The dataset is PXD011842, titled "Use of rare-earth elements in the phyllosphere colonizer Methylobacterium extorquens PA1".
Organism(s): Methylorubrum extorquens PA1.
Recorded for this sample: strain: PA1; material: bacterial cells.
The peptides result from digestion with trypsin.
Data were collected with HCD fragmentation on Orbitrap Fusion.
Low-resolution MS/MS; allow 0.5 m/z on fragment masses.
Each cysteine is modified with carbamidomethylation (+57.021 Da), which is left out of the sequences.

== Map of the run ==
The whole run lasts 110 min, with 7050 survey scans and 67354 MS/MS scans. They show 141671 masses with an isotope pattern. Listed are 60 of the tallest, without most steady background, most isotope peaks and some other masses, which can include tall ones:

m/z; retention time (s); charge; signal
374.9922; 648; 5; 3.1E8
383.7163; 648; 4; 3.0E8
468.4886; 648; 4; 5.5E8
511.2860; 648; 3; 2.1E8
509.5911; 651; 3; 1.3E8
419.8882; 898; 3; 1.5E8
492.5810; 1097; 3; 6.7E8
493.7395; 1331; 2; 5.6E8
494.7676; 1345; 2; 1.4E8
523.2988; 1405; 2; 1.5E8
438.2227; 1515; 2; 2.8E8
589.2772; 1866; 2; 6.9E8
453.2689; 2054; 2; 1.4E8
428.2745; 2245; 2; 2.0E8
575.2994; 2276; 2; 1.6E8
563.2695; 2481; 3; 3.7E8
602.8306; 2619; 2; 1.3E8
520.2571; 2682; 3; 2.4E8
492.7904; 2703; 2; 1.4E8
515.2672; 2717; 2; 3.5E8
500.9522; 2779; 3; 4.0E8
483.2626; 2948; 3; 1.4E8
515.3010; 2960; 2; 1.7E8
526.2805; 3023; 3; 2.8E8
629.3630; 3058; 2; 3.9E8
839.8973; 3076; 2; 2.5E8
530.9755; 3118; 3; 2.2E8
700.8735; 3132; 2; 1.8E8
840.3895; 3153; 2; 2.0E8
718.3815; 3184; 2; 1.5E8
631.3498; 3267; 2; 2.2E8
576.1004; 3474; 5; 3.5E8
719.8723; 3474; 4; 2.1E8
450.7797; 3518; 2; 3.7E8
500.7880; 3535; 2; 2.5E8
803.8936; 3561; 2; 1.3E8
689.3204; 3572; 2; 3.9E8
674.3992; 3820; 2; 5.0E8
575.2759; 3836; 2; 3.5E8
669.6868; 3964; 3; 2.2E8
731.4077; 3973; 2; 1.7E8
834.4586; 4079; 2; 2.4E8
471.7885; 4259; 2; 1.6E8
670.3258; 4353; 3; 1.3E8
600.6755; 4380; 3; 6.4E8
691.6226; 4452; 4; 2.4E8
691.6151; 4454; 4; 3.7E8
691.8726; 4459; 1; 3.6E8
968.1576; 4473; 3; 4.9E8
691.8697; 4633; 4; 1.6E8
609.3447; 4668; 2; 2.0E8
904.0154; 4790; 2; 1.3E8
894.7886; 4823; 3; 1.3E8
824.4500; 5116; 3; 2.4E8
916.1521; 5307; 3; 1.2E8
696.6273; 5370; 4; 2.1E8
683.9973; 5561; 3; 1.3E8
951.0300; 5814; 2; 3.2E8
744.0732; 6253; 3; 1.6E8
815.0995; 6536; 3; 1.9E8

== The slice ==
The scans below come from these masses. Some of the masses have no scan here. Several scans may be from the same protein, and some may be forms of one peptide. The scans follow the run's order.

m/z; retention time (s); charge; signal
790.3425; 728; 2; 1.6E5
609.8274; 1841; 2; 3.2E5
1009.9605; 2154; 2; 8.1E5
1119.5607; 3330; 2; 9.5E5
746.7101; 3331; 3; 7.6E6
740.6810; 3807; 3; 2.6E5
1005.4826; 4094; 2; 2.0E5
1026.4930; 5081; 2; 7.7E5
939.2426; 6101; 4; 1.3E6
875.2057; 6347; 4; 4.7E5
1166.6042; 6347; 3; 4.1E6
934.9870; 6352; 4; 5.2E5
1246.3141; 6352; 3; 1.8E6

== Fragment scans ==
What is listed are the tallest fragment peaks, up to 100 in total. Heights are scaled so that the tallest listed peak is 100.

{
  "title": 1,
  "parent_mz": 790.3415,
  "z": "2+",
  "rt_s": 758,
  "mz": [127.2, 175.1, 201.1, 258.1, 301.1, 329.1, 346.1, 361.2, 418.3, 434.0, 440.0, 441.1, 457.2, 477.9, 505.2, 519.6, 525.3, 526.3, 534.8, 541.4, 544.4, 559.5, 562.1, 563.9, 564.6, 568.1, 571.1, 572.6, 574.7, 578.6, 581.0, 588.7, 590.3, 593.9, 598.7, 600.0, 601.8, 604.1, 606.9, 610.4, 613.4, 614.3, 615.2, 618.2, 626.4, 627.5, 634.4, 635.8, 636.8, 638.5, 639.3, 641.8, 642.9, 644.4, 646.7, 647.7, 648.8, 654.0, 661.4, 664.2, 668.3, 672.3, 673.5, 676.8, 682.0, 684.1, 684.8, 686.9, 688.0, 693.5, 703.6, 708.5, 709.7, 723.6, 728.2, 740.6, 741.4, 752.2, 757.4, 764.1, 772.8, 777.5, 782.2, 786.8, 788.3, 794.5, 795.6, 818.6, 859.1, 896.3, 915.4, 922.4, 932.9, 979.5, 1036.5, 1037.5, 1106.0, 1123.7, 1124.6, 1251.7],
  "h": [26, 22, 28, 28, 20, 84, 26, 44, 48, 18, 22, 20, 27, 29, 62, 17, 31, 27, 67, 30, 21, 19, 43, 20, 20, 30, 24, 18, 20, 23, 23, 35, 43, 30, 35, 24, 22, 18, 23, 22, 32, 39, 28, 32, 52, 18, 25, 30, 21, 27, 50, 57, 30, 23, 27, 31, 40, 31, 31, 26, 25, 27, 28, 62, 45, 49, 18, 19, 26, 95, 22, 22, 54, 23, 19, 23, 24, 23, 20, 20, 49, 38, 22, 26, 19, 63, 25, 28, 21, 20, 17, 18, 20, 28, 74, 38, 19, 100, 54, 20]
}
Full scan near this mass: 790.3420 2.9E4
Marked peaks:
175.1	y1
361.2	y3
418.3	y4
505.2	y5
693.5	y7
794.5	y8
922.4	y9
979.5	y10
1036.5	y11
1123.7	y12
1251.7	y13
626.4	y13++
329.1	b4
457.2	b5
544.4	b6
301.1	a4
795.6	y8 13C
1037.5	y11 13C
1124.6	y12 13C
Proposed sequence: AGAEQSGGQTGMSGGER (0.99)
From: a variant or close relative of Tetratricopeptide TPR_4 (TK0001_1687, A0A2N9ALR7, Methylorubrum extorquens)

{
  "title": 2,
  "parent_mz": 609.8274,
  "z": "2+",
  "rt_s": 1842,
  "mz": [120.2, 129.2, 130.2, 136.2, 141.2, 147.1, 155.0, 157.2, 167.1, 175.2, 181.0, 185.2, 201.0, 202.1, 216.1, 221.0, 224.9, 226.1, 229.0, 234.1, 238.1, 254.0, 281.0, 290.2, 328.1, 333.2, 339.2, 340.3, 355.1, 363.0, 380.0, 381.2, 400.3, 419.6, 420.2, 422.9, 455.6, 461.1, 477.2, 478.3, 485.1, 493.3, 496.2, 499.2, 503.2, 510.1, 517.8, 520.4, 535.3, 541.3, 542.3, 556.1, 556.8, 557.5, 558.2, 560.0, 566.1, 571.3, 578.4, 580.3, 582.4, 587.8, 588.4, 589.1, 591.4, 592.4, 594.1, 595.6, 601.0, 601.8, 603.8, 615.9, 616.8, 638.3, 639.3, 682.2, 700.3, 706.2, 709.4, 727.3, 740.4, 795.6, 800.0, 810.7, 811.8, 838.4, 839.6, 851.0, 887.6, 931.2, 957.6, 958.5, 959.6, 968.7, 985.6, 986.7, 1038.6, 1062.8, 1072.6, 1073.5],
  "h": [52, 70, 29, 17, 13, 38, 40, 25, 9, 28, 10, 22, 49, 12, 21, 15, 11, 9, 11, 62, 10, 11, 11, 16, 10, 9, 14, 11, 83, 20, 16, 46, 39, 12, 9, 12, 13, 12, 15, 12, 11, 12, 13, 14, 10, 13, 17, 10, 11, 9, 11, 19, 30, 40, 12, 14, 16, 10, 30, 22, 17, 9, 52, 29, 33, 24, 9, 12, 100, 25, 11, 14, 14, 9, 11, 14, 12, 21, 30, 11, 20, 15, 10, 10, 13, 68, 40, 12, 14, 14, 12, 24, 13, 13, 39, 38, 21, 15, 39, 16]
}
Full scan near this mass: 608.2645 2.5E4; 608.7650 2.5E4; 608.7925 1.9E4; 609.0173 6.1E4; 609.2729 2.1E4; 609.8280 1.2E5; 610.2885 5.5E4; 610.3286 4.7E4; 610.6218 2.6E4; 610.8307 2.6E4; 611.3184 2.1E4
Marked peaks:
147.1	y1
234.1	y2
381.2	y3
254.0	b2
496.2	b4
638.3	b6
709.4	b7
838.4	b8
985.6	b9
1072.6	b10
129.2	a1 or y1-H2O
355.1	a3 or b7++
601.0	prec-H2O++
120.2	imm. F
839.6	b8 13C
1073.5	b10 13C
Proposed sequence: RPEIAAAEFSK (0.99)
From: AAA family ATPase (BK022_17935, A0A1S1P4R8, Methylorubrum extorquens)

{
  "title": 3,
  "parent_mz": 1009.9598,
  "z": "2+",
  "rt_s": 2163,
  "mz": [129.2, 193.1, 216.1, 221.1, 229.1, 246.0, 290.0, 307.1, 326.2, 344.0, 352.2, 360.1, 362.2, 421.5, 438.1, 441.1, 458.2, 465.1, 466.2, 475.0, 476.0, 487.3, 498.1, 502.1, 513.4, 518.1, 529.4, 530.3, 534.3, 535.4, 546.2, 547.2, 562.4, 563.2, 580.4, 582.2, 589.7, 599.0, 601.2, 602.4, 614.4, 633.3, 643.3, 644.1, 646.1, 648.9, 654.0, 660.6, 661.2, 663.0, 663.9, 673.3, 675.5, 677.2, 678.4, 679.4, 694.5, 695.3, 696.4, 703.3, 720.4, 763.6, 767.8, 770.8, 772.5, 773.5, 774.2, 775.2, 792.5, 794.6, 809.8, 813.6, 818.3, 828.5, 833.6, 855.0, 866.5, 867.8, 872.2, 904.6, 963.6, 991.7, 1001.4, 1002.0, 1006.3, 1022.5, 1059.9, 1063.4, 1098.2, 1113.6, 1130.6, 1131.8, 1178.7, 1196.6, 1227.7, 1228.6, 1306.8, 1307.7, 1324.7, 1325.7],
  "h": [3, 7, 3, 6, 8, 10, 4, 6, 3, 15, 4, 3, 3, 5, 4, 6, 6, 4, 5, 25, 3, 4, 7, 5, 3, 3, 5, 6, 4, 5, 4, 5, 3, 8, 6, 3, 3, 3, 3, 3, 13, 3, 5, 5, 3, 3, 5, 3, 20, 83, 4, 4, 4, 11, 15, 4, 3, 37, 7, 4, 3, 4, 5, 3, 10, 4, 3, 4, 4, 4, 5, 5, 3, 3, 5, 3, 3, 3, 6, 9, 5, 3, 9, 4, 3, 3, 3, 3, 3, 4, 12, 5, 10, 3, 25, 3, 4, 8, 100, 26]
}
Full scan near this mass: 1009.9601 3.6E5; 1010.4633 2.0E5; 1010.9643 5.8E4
Marked peaks:
362.2	y3
562.4	y5
904.6	y8
1130.6	y10
1227.7	y11
614.4	y11++
1324.7	y12
663.0	y12++
221.1	b2
352.2	b3
466.2	b4
695.3	b6
792.5	b7
129.2	y1-H2O
1113.6	y10-NH3
1306.8	y12-H2O
1307.7	y12-NH3
563.2	b5-NH3
677.2	b6-H2O
678.4	b6-NH3
193.1	a2
438.1	a4
679.4	b6-NH3 13C
696.4	b6 13C
1131.8	y10 13C
1325.7	y12 13C
Proposed sequence: GYMNNDPPPELNDEASKK (0.99)
From: MxaD family protein (TK0001_4135, A0A2N9ATS0, Methylorubrum extorquens)

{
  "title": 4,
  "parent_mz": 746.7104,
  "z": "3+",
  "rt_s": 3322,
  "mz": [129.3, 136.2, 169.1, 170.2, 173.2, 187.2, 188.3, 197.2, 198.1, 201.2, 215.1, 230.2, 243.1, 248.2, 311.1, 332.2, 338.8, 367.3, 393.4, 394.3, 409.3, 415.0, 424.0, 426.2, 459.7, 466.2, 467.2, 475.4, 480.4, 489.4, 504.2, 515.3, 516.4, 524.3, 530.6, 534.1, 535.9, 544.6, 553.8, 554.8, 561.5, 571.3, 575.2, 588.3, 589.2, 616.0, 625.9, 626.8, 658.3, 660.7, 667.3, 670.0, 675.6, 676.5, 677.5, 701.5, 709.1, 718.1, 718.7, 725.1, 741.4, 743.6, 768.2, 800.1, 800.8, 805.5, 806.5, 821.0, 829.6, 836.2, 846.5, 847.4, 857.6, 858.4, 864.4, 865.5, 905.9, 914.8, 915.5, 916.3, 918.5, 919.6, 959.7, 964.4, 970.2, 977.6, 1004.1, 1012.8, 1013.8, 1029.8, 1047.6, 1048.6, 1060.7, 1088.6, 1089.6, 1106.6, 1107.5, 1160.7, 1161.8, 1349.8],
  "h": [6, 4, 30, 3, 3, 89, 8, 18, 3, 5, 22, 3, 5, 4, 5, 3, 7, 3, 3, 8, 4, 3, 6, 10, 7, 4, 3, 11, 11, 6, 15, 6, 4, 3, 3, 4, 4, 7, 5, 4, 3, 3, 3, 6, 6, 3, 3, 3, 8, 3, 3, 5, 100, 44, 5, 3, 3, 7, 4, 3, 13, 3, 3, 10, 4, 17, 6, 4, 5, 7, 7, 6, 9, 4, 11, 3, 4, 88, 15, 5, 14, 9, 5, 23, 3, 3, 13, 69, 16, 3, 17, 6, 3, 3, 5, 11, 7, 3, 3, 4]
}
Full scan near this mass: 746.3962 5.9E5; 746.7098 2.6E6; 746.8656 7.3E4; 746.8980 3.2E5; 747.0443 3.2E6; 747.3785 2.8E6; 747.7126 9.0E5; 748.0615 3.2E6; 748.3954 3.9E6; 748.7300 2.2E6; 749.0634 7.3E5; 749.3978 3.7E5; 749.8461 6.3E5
Marked peaks:
248.2	y2
504.2	y5
805.5	y8
918.5	y9
1047.6	y10
524.3	y10++
1160.7	y11
800.1	y15++
857.6	y16++
914.8	y17++
964.4	y18++
1012.8	y19++
215.1	b2
977.6	b9
197.2	b2-H2O
187.2	a2
136.2	imm. Y
806.5	y8 13C
919.6	y9 13C
1048.6	y10 13C
Proposed sequence: TLPVNDYSSTIELEGDGAKTK (0.99)
From: MxaD family protein (TK0001_4135, A0A2N9ATS0, Methylorubrum extorquens)

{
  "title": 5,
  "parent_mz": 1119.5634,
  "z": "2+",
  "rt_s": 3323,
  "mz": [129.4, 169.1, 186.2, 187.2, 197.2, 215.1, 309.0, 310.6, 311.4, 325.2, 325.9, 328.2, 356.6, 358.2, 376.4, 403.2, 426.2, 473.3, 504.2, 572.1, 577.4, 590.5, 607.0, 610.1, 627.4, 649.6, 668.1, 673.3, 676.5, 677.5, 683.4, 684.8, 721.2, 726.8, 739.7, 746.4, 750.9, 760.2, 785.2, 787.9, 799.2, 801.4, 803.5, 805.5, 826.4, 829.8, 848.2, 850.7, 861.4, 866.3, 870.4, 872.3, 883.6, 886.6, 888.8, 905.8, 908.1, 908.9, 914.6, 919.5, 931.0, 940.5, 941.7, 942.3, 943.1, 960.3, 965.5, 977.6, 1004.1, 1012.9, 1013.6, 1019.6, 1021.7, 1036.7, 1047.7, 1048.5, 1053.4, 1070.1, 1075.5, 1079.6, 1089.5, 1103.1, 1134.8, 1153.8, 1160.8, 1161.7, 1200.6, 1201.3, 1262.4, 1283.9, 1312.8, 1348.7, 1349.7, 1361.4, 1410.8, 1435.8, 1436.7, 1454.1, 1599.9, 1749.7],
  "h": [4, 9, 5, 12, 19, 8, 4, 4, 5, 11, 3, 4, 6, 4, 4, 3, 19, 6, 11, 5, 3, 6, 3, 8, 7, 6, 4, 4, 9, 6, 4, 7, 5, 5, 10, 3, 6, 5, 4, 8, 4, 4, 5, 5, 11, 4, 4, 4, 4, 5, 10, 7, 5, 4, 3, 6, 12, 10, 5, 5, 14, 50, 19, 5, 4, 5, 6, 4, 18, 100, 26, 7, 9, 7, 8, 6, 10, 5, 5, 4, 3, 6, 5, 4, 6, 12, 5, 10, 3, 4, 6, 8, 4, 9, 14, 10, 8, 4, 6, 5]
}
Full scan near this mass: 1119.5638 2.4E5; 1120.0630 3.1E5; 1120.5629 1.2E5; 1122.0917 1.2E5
Same neutral mass as scan 4, at another charge and at about the same time. The peaks in common include scan 4's b2, b9, y5, y8, y10, y11, y17++ and y19++.
Marked peaks:
376.4	y3
504.2	y5
676.5	y7
805.5	y8
1047.7	y10
1160.8	y11
1348.7	y13
1435.8	y14
914.6	y17++
1012.9	y19++
215.1	b2
803.5	b7
977.6	b9
197.2	b2-H2O
960.3	b9-NH3
187.2	a2
1048.5	y10 13C
1349.7	y13 13C
1436.7	y14 13C
Proposed sequence: TLPVNDYSSTIELEGDGAKTK (0.99)
From: MxaD family protein (TK0001_4135, A0A2N9ATS0, Methylorubrum extorquens)

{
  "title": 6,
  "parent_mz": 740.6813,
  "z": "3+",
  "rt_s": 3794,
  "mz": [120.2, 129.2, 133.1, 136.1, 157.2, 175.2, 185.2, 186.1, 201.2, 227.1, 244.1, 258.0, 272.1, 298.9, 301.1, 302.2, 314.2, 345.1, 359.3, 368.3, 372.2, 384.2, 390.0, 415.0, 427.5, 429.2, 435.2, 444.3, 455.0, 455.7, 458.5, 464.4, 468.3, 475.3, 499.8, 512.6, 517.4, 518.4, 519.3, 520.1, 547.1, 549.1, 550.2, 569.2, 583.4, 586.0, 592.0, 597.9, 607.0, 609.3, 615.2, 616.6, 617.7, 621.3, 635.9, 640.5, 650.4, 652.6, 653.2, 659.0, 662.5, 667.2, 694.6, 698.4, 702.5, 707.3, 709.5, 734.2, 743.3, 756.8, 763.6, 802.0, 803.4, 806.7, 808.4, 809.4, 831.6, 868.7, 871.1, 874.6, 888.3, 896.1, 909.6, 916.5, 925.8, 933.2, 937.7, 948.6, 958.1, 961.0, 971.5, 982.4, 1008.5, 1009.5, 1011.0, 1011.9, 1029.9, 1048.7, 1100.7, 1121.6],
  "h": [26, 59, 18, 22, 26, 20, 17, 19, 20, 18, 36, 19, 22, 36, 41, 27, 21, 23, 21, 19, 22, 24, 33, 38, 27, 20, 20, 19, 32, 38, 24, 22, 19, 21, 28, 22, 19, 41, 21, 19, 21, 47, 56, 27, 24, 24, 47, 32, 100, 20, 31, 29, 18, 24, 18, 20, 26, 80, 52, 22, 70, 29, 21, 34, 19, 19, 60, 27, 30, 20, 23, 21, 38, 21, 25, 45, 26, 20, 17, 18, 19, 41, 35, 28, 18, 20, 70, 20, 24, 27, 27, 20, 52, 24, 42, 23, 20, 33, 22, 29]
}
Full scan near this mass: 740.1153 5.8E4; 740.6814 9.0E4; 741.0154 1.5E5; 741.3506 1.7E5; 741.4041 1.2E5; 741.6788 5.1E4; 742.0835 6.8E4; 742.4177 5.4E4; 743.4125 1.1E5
Marked peaks:
549.1	y5
709.5	y6
808.4	y7
937.7	y8
1008.5	y9
1121.6	y10
244.1	b2
583.4	b5
372.2	b6++
971.5	b8
550.2	b9++
607.0	b10++
129.2	y1-H2O
1009.5	y9 13C
Proposed sequence: SRPLECLDQLAEVCDEGTK (0.99)
From: AAA family ATPase (BK022_17935, A0A1S1P4R8, Methylorubrum extorquens)

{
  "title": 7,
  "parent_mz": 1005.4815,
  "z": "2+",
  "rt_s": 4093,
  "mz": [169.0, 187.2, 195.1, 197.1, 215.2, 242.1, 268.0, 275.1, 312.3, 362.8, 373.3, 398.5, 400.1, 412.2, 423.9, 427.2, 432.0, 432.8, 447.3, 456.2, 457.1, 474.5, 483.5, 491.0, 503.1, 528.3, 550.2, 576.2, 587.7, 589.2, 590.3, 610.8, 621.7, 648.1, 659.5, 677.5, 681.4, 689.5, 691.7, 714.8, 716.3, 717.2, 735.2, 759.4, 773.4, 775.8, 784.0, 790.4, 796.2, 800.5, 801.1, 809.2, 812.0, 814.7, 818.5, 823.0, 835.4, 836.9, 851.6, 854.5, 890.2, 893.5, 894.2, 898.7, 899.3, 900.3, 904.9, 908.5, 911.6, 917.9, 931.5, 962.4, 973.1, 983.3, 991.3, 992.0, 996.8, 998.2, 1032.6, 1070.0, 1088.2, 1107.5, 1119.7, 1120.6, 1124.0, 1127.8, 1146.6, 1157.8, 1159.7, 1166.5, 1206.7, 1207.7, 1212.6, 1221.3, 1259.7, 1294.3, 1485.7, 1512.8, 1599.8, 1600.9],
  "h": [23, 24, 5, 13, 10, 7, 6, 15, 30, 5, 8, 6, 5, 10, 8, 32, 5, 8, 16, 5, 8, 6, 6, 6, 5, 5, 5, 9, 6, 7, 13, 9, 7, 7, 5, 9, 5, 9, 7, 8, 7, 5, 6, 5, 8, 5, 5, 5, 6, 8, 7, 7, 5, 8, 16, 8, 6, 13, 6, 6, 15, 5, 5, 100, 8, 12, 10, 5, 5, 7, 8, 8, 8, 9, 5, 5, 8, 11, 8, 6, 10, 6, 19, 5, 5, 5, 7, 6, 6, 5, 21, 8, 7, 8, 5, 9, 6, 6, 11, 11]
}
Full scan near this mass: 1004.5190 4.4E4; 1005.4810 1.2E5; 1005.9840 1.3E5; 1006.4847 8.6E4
Marked peaks:
447.3	y5
576.2	y6
689.5	y7
818.5	y8
931.5	y9
1032.6	y10
1119.7	y11
1206.7	y12
1599.8	y15
898.7	y17++
215.2	b2
312.3	b3
373.3	y4-NH3
197.1	b2-H2O
187.2	a2
1120.6	y11 13C
1207.7	y12 13C
1600.9	y15 13C
Proposed sequence: TLPVN(deam)DYSSTIELEGDGAK (0.85); else something else (0.15)
From: MxaD family protein (TK0001_4135, A0A2N9ATS0, Methylorubrum extorquens)

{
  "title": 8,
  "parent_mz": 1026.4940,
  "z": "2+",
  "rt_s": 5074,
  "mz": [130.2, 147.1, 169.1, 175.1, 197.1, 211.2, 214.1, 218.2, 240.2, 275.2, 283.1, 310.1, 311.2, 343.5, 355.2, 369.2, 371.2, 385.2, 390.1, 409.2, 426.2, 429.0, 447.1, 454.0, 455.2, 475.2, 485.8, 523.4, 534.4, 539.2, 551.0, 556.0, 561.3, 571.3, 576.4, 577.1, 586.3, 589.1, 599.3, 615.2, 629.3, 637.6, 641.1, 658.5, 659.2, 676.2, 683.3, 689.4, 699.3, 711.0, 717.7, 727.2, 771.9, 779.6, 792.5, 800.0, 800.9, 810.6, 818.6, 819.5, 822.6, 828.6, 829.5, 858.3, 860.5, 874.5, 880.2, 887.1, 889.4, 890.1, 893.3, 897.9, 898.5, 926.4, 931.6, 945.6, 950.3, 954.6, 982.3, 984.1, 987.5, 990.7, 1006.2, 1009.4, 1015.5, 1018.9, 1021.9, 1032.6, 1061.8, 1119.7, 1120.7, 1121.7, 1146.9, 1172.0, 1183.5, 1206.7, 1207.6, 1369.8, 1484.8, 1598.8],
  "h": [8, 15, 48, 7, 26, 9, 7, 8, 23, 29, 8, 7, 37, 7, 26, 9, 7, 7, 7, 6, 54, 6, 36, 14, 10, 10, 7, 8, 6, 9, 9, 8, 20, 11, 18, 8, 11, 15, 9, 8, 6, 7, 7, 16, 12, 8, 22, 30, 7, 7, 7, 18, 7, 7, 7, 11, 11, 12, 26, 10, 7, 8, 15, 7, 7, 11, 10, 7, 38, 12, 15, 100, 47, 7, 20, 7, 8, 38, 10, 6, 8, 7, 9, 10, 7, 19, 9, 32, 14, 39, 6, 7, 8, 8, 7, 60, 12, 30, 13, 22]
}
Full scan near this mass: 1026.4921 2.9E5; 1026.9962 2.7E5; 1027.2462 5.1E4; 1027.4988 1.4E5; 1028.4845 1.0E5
Relative to scan 7, the neutral mass is about 42.02 Da heavier. Recurring here: that scan's y5, y6, y7, y8, y9, y10, y11 and y12.
Marked peaks:
147.1	y1
218.2	y2
275.2	y3
447.1	y5
576.4	y6
689.4	y7
818.6	y8
931.6	y9
1032.6	y10
1119.7	y11
1206.7	y12
1369.8	y13
1484.8	y14
1598.8	y15
800.0	y15++
897.9	y17++
954.6	y18++
355.2	b3
683.3	b6
1121.7	b10
130.2	y1-NH3
1015.5	y10-NH3
240.2	b2-H2O
828.6	b7-H2O
829.5	b7-NH3
819.5	y8 13C
1120.7	y11 13C
1207.6	y12 13C
Proposed sequence: (carb)-TLPVNDYSSTIELEGDGAK (0.75); else something else (0.25)
From: MxaD family protein (TK0001_4135, A0A2N9ATS0, Methylorubrum extorquens), if the peptide is right

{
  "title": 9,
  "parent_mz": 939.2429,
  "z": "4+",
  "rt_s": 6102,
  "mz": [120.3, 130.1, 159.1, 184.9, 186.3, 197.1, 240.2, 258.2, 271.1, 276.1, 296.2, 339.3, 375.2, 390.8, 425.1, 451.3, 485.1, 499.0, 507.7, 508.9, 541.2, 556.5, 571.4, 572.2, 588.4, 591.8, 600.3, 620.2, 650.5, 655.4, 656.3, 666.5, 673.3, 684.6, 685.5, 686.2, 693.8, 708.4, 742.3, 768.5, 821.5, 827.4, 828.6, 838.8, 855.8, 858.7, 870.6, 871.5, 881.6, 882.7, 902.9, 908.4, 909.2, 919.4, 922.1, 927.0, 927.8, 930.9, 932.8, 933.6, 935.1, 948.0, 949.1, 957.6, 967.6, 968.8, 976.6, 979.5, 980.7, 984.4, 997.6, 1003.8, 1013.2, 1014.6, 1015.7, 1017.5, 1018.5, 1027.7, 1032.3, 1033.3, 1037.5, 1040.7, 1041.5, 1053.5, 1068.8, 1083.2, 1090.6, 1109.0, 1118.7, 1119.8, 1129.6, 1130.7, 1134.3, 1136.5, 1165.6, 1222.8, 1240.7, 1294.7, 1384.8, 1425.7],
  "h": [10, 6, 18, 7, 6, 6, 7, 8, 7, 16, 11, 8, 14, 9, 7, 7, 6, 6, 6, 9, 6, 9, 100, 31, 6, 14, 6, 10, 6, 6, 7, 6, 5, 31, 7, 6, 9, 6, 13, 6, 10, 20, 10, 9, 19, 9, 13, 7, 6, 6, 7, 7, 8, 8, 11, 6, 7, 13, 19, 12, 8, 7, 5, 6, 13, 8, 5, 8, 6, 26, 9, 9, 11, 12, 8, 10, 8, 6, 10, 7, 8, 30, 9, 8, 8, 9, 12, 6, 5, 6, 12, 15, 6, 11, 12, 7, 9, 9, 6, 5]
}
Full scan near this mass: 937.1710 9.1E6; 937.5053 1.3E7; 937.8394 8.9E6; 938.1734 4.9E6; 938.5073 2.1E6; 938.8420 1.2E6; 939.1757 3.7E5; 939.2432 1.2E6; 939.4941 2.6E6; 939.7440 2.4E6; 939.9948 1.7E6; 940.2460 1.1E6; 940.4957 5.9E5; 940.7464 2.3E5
Marked peaks:
276.1	y2
375.2	y3
571.4	y5
870.6	y7
957.6	y8
1129.6	y10
1136.5	y20++
451.3	b8++
600.3	b11++
855.8	b16++
984.4	b18++
1040.7	b19++
1118.7	b21++
130.1	y1-NH3
258.2	y2-H2O
666.5	y6-H2O
240.2	b2-NH3
339.3	b3-NH3
684.6	b13++ or y6
997.6	y9-NH3 or b9-NH3
1014.6	y9 or b9
935.1	prec-H2O++++
159.1	imm. W
871.5	y7 13C
Proposed sequence: QKVSESIEINAPADKVWAIVGNFQDGSWIPVVEK (0.99)
From: MxaD family protein (TK0001_4135, A0A2N9ATS0, Methylorubrum extorquens)

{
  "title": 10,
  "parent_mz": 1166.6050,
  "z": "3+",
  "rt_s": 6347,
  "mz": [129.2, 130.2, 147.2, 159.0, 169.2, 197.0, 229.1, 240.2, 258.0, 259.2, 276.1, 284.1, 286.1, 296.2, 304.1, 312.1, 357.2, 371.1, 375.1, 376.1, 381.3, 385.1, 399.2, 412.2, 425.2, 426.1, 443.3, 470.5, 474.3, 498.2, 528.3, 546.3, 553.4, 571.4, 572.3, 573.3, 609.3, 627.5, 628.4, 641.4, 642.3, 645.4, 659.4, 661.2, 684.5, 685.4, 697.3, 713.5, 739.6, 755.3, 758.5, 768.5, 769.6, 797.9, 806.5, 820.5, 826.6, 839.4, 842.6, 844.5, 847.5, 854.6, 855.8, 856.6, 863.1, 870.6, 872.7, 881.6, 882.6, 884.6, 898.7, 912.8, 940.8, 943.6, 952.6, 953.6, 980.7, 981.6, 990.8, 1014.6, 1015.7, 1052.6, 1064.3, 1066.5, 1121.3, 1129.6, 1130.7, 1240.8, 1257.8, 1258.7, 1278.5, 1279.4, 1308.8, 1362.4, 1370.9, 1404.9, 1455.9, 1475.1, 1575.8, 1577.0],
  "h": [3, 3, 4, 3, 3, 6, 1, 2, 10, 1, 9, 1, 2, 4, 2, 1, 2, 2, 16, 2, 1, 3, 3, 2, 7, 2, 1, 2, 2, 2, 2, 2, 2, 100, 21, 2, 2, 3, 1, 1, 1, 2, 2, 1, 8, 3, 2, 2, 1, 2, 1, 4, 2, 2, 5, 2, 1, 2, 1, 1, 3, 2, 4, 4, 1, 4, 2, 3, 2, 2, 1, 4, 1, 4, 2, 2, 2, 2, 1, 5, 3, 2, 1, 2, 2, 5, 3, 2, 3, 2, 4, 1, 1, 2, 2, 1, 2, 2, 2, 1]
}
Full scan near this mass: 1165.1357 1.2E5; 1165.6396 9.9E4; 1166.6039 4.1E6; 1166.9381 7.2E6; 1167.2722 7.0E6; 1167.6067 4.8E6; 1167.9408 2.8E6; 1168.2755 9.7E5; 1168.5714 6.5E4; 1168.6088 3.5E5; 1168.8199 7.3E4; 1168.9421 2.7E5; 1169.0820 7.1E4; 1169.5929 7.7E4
Compared with scan 9, this peptide measures about 256.15 Da lighter. Shared peaks include that scan's y2, y5, y7 and y10.
Marked peaks:
147.2	y1
276.1	y2
571.4	y5
684.5	y6
870.6	y7
1014.6	y9
1129.6	y10
1257.8	y11
1370.9	y25++
943.6	b9
1121.3	b21++
129.2	y1-H2O
258.0	y2-H2O
357.2	y3-H2O
1240.8	y11-NH3
169.2	b2-H2O
385.1	b4-H2O
375.1	y3 or a4
572.3	y5 13C
685.4	y6 13C
1015.7	y9 13C
1130.7	y10 13C
1258.7	y11 13C
Proposed sequence: VSESIEINAPADKVWAIVGNFQDGSWIPVVEK (0.99)
From: MxaD family protein (TK0001_4135, A0A2N9ATS0, Methylorubrum extorquens)

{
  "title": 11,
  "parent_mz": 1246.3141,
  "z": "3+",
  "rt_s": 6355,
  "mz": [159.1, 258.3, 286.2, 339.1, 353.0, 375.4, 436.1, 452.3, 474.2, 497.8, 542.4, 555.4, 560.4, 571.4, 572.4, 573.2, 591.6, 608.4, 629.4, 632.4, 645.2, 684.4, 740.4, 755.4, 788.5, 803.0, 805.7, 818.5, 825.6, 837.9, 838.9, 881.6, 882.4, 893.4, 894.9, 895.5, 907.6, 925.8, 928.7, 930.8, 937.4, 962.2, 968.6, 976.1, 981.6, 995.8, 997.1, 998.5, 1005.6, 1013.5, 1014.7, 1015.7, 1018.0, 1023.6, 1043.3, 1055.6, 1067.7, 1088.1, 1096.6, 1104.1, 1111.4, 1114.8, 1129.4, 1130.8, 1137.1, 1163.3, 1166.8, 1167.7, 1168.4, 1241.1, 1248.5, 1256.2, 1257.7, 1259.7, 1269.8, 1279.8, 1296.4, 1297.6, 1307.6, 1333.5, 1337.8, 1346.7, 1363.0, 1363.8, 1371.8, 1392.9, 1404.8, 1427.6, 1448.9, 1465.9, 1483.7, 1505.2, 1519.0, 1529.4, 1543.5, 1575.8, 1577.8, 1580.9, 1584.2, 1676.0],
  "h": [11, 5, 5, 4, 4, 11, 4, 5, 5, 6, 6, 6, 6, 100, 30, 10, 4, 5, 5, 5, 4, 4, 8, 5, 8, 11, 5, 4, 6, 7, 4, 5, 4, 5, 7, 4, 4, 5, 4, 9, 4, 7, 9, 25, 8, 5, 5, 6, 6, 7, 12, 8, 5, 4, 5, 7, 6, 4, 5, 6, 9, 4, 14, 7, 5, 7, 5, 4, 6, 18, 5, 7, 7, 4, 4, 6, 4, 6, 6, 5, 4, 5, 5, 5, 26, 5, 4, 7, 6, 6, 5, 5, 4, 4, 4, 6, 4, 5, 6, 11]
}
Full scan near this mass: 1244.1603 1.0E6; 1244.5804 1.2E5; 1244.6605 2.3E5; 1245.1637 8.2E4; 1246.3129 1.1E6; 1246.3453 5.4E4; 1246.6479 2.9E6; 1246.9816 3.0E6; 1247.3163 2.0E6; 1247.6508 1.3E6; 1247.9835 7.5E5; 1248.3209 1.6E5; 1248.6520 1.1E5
Compared with scan 9, the neutral mass is about 17.02 Da lighter. Shared peaks include scan 9's y3, y5 and y10.
Marked peaks:
375.4	y3
571.4	y5
684.4	y6
1014.7	y9
1129.4	y10
1257.7	y11
1404.8	y12
339.1	b3
555.4	b5
755.4	b7
1111.4	b10
1279.8	b12
1465.9	b14
740.4	b21+++
1241.1	b23++
258.3	y2-H2O
1676.0	b16-NH3
159.1	imm. W
572.4	y5 13C
1015.7	y9 13C
Proposed sequence: (pyro)-QKVSESIEINAPADKVWAIVGNFQDGSWIPVVEK (0.98)
From: MxaD family protein (TK0001_4135, A0A2N9ATS0, Methylorubrum extorquens)

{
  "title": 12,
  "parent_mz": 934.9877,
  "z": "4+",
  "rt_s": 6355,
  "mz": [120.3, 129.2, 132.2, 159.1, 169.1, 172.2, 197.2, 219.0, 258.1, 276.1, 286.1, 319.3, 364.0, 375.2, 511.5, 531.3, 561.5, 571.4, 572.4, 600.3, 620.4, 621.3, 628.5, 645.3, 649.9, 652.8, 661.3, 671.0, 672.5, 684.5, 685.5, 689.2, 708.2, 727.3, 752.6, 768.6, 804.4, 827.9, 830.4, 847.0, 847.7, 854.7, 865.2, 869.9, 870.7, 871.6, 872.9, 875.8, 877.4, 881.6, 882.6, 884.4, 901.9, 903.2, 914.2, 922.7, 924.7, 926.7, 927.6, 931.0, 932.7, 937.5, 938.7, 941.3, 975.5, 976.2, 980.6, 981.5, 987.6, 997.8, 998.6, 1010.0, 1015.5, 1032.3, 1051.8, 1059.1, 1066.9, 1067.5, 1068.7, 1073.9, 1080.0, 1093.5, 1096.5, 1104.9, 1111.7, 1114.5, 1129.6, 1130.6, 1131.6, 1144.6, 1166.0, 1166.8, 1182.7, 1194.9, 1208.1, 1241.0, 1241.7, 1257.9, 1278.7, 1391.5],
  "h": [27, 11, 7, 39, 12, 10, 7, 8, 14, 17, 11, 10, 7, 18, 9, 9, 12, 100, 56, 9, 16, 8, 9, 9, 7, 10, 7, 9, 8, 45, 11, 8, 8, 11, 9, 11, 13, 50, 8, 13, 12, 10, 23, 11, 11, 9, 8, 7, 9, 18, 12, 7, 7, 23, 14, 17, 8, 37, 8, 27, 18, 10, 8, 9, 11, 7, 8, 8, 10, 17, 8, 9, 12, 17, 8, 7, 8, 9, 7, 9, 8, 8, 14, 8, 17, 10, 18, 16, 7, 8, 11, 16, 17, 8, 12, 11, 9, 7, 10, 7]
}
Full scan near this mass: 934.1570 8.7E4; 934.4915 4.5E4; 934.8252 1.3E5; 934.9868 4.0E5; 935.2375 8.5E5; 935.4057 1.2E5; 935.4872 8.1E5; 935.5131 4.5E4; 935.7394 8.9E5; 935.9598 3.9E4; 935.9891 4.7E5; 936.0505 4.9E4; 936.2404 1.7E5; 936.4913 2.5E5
The same neutral mass as scan 11, at another charge and at about the same time. The peaks in common include that scan's b23++, y3, y5, y6, y10 and y11.
Marked peaks:
276.1	y2
375.2	y3
571.4	y5
684.5	y6
1129.6	y10
1257.9	y11
1104.9	y30+++
884.4	b8
1182.7	b11
975.5	b18++
1032.3	b19++
1241.0	b23++
129.2	y1-H2O
980.6	b9-NH3
1111.7	b10 or y10-H2O
120.3	imm. F
159.1	imm. W
685.5	y6 13C
1130.6	y10 13C
Proposed sequence: (pyro)-QKVSESIEINAPADKVWAIVGNFQDGSWIPVVEK (0.99)
From: MxaD family protein (TK0001_4135, A0A2N9ATS0, Methylorubrum extorquens)

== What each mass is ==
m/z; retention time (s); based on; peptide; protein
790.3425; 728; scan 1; AGAEQSGGQTGMSGGER; a variant or close relative of Tetratricopeptide TPR_4 (A0A2N9ALR7)
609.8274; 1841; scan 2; RPEIAAAEFSK; AAA family ATPase (A0A1S1P4R8)
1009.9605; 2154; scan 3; GYMNNDPPPELNDEASKK; MxaD family protein (A0A2N9ATS0)
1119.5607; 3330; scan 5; TLPVNDYSSTIELEGDGAKTK; MxaD family protein (A0A2N9ATS0)
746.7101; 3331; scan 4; TLPVNDYSSTIELEGDGAKTK; MxaD family protein (A0A2N9ATS0)
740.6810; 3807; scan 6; SRPLECLDQLAEVCDEGTK; AAA family ATPase (A0A1S1P4R8)
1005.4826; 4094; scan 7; TLPVN(deam)DYSSTIELEGDGAK; MxaD family protein (A0A2N9ATS0)
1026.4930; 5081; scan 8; (carb)-TLPVNDYSSTIELEGDGAK (uncertain); MxaD family protein (A0A2N9ATS0), if the peptide is right
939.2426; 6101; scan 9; QKVSESIEINAPADKVWAIVGNFQDGSWIPVVEK; MxaD family protein (A0A2N9ATS0)
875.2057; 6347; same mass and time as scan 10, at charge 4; VSESIEINAPADKVWAIVGNFQDGSWIPVVEK; MxaD family protein (A0A2N9ATS0)
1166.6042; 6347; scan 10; VSESIEINAPADKVWAIVGNFQDGSWIPVVEK; MxaD family protein (A0A2N9ATS0)
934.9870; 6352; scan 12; (pyro)-QKVSESIEINAPADKVWAIVGNFQDGSWIPVVEK; MxaD family protein (A0A2N9ATS0)
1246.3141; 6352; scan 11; (pyro)-QKVSESIEINAPADKVWAIVGNFQDGSWIPVVEK; MxaD family protein (A0A2N9ATS0)

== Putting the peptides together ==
- Scans 2 and 6: 2 peptides of AAA family ATPase (BK022_17935, A0A1S1P4R8, Methylorubrum extorquens). These scans cover residues 79-97 and 330-340 of its 414 residues.
- Scans 3, 4, 5, 7, 9, 10, 11 and 12: 5 peptides of MxaD family protein (TK0001_4135, A0A2N9ATS0, Methylorubrum extorquens). These scans cover residues 38-71, 119-139 and 149-166 of its 187 residues. Scan 8 may belong here too.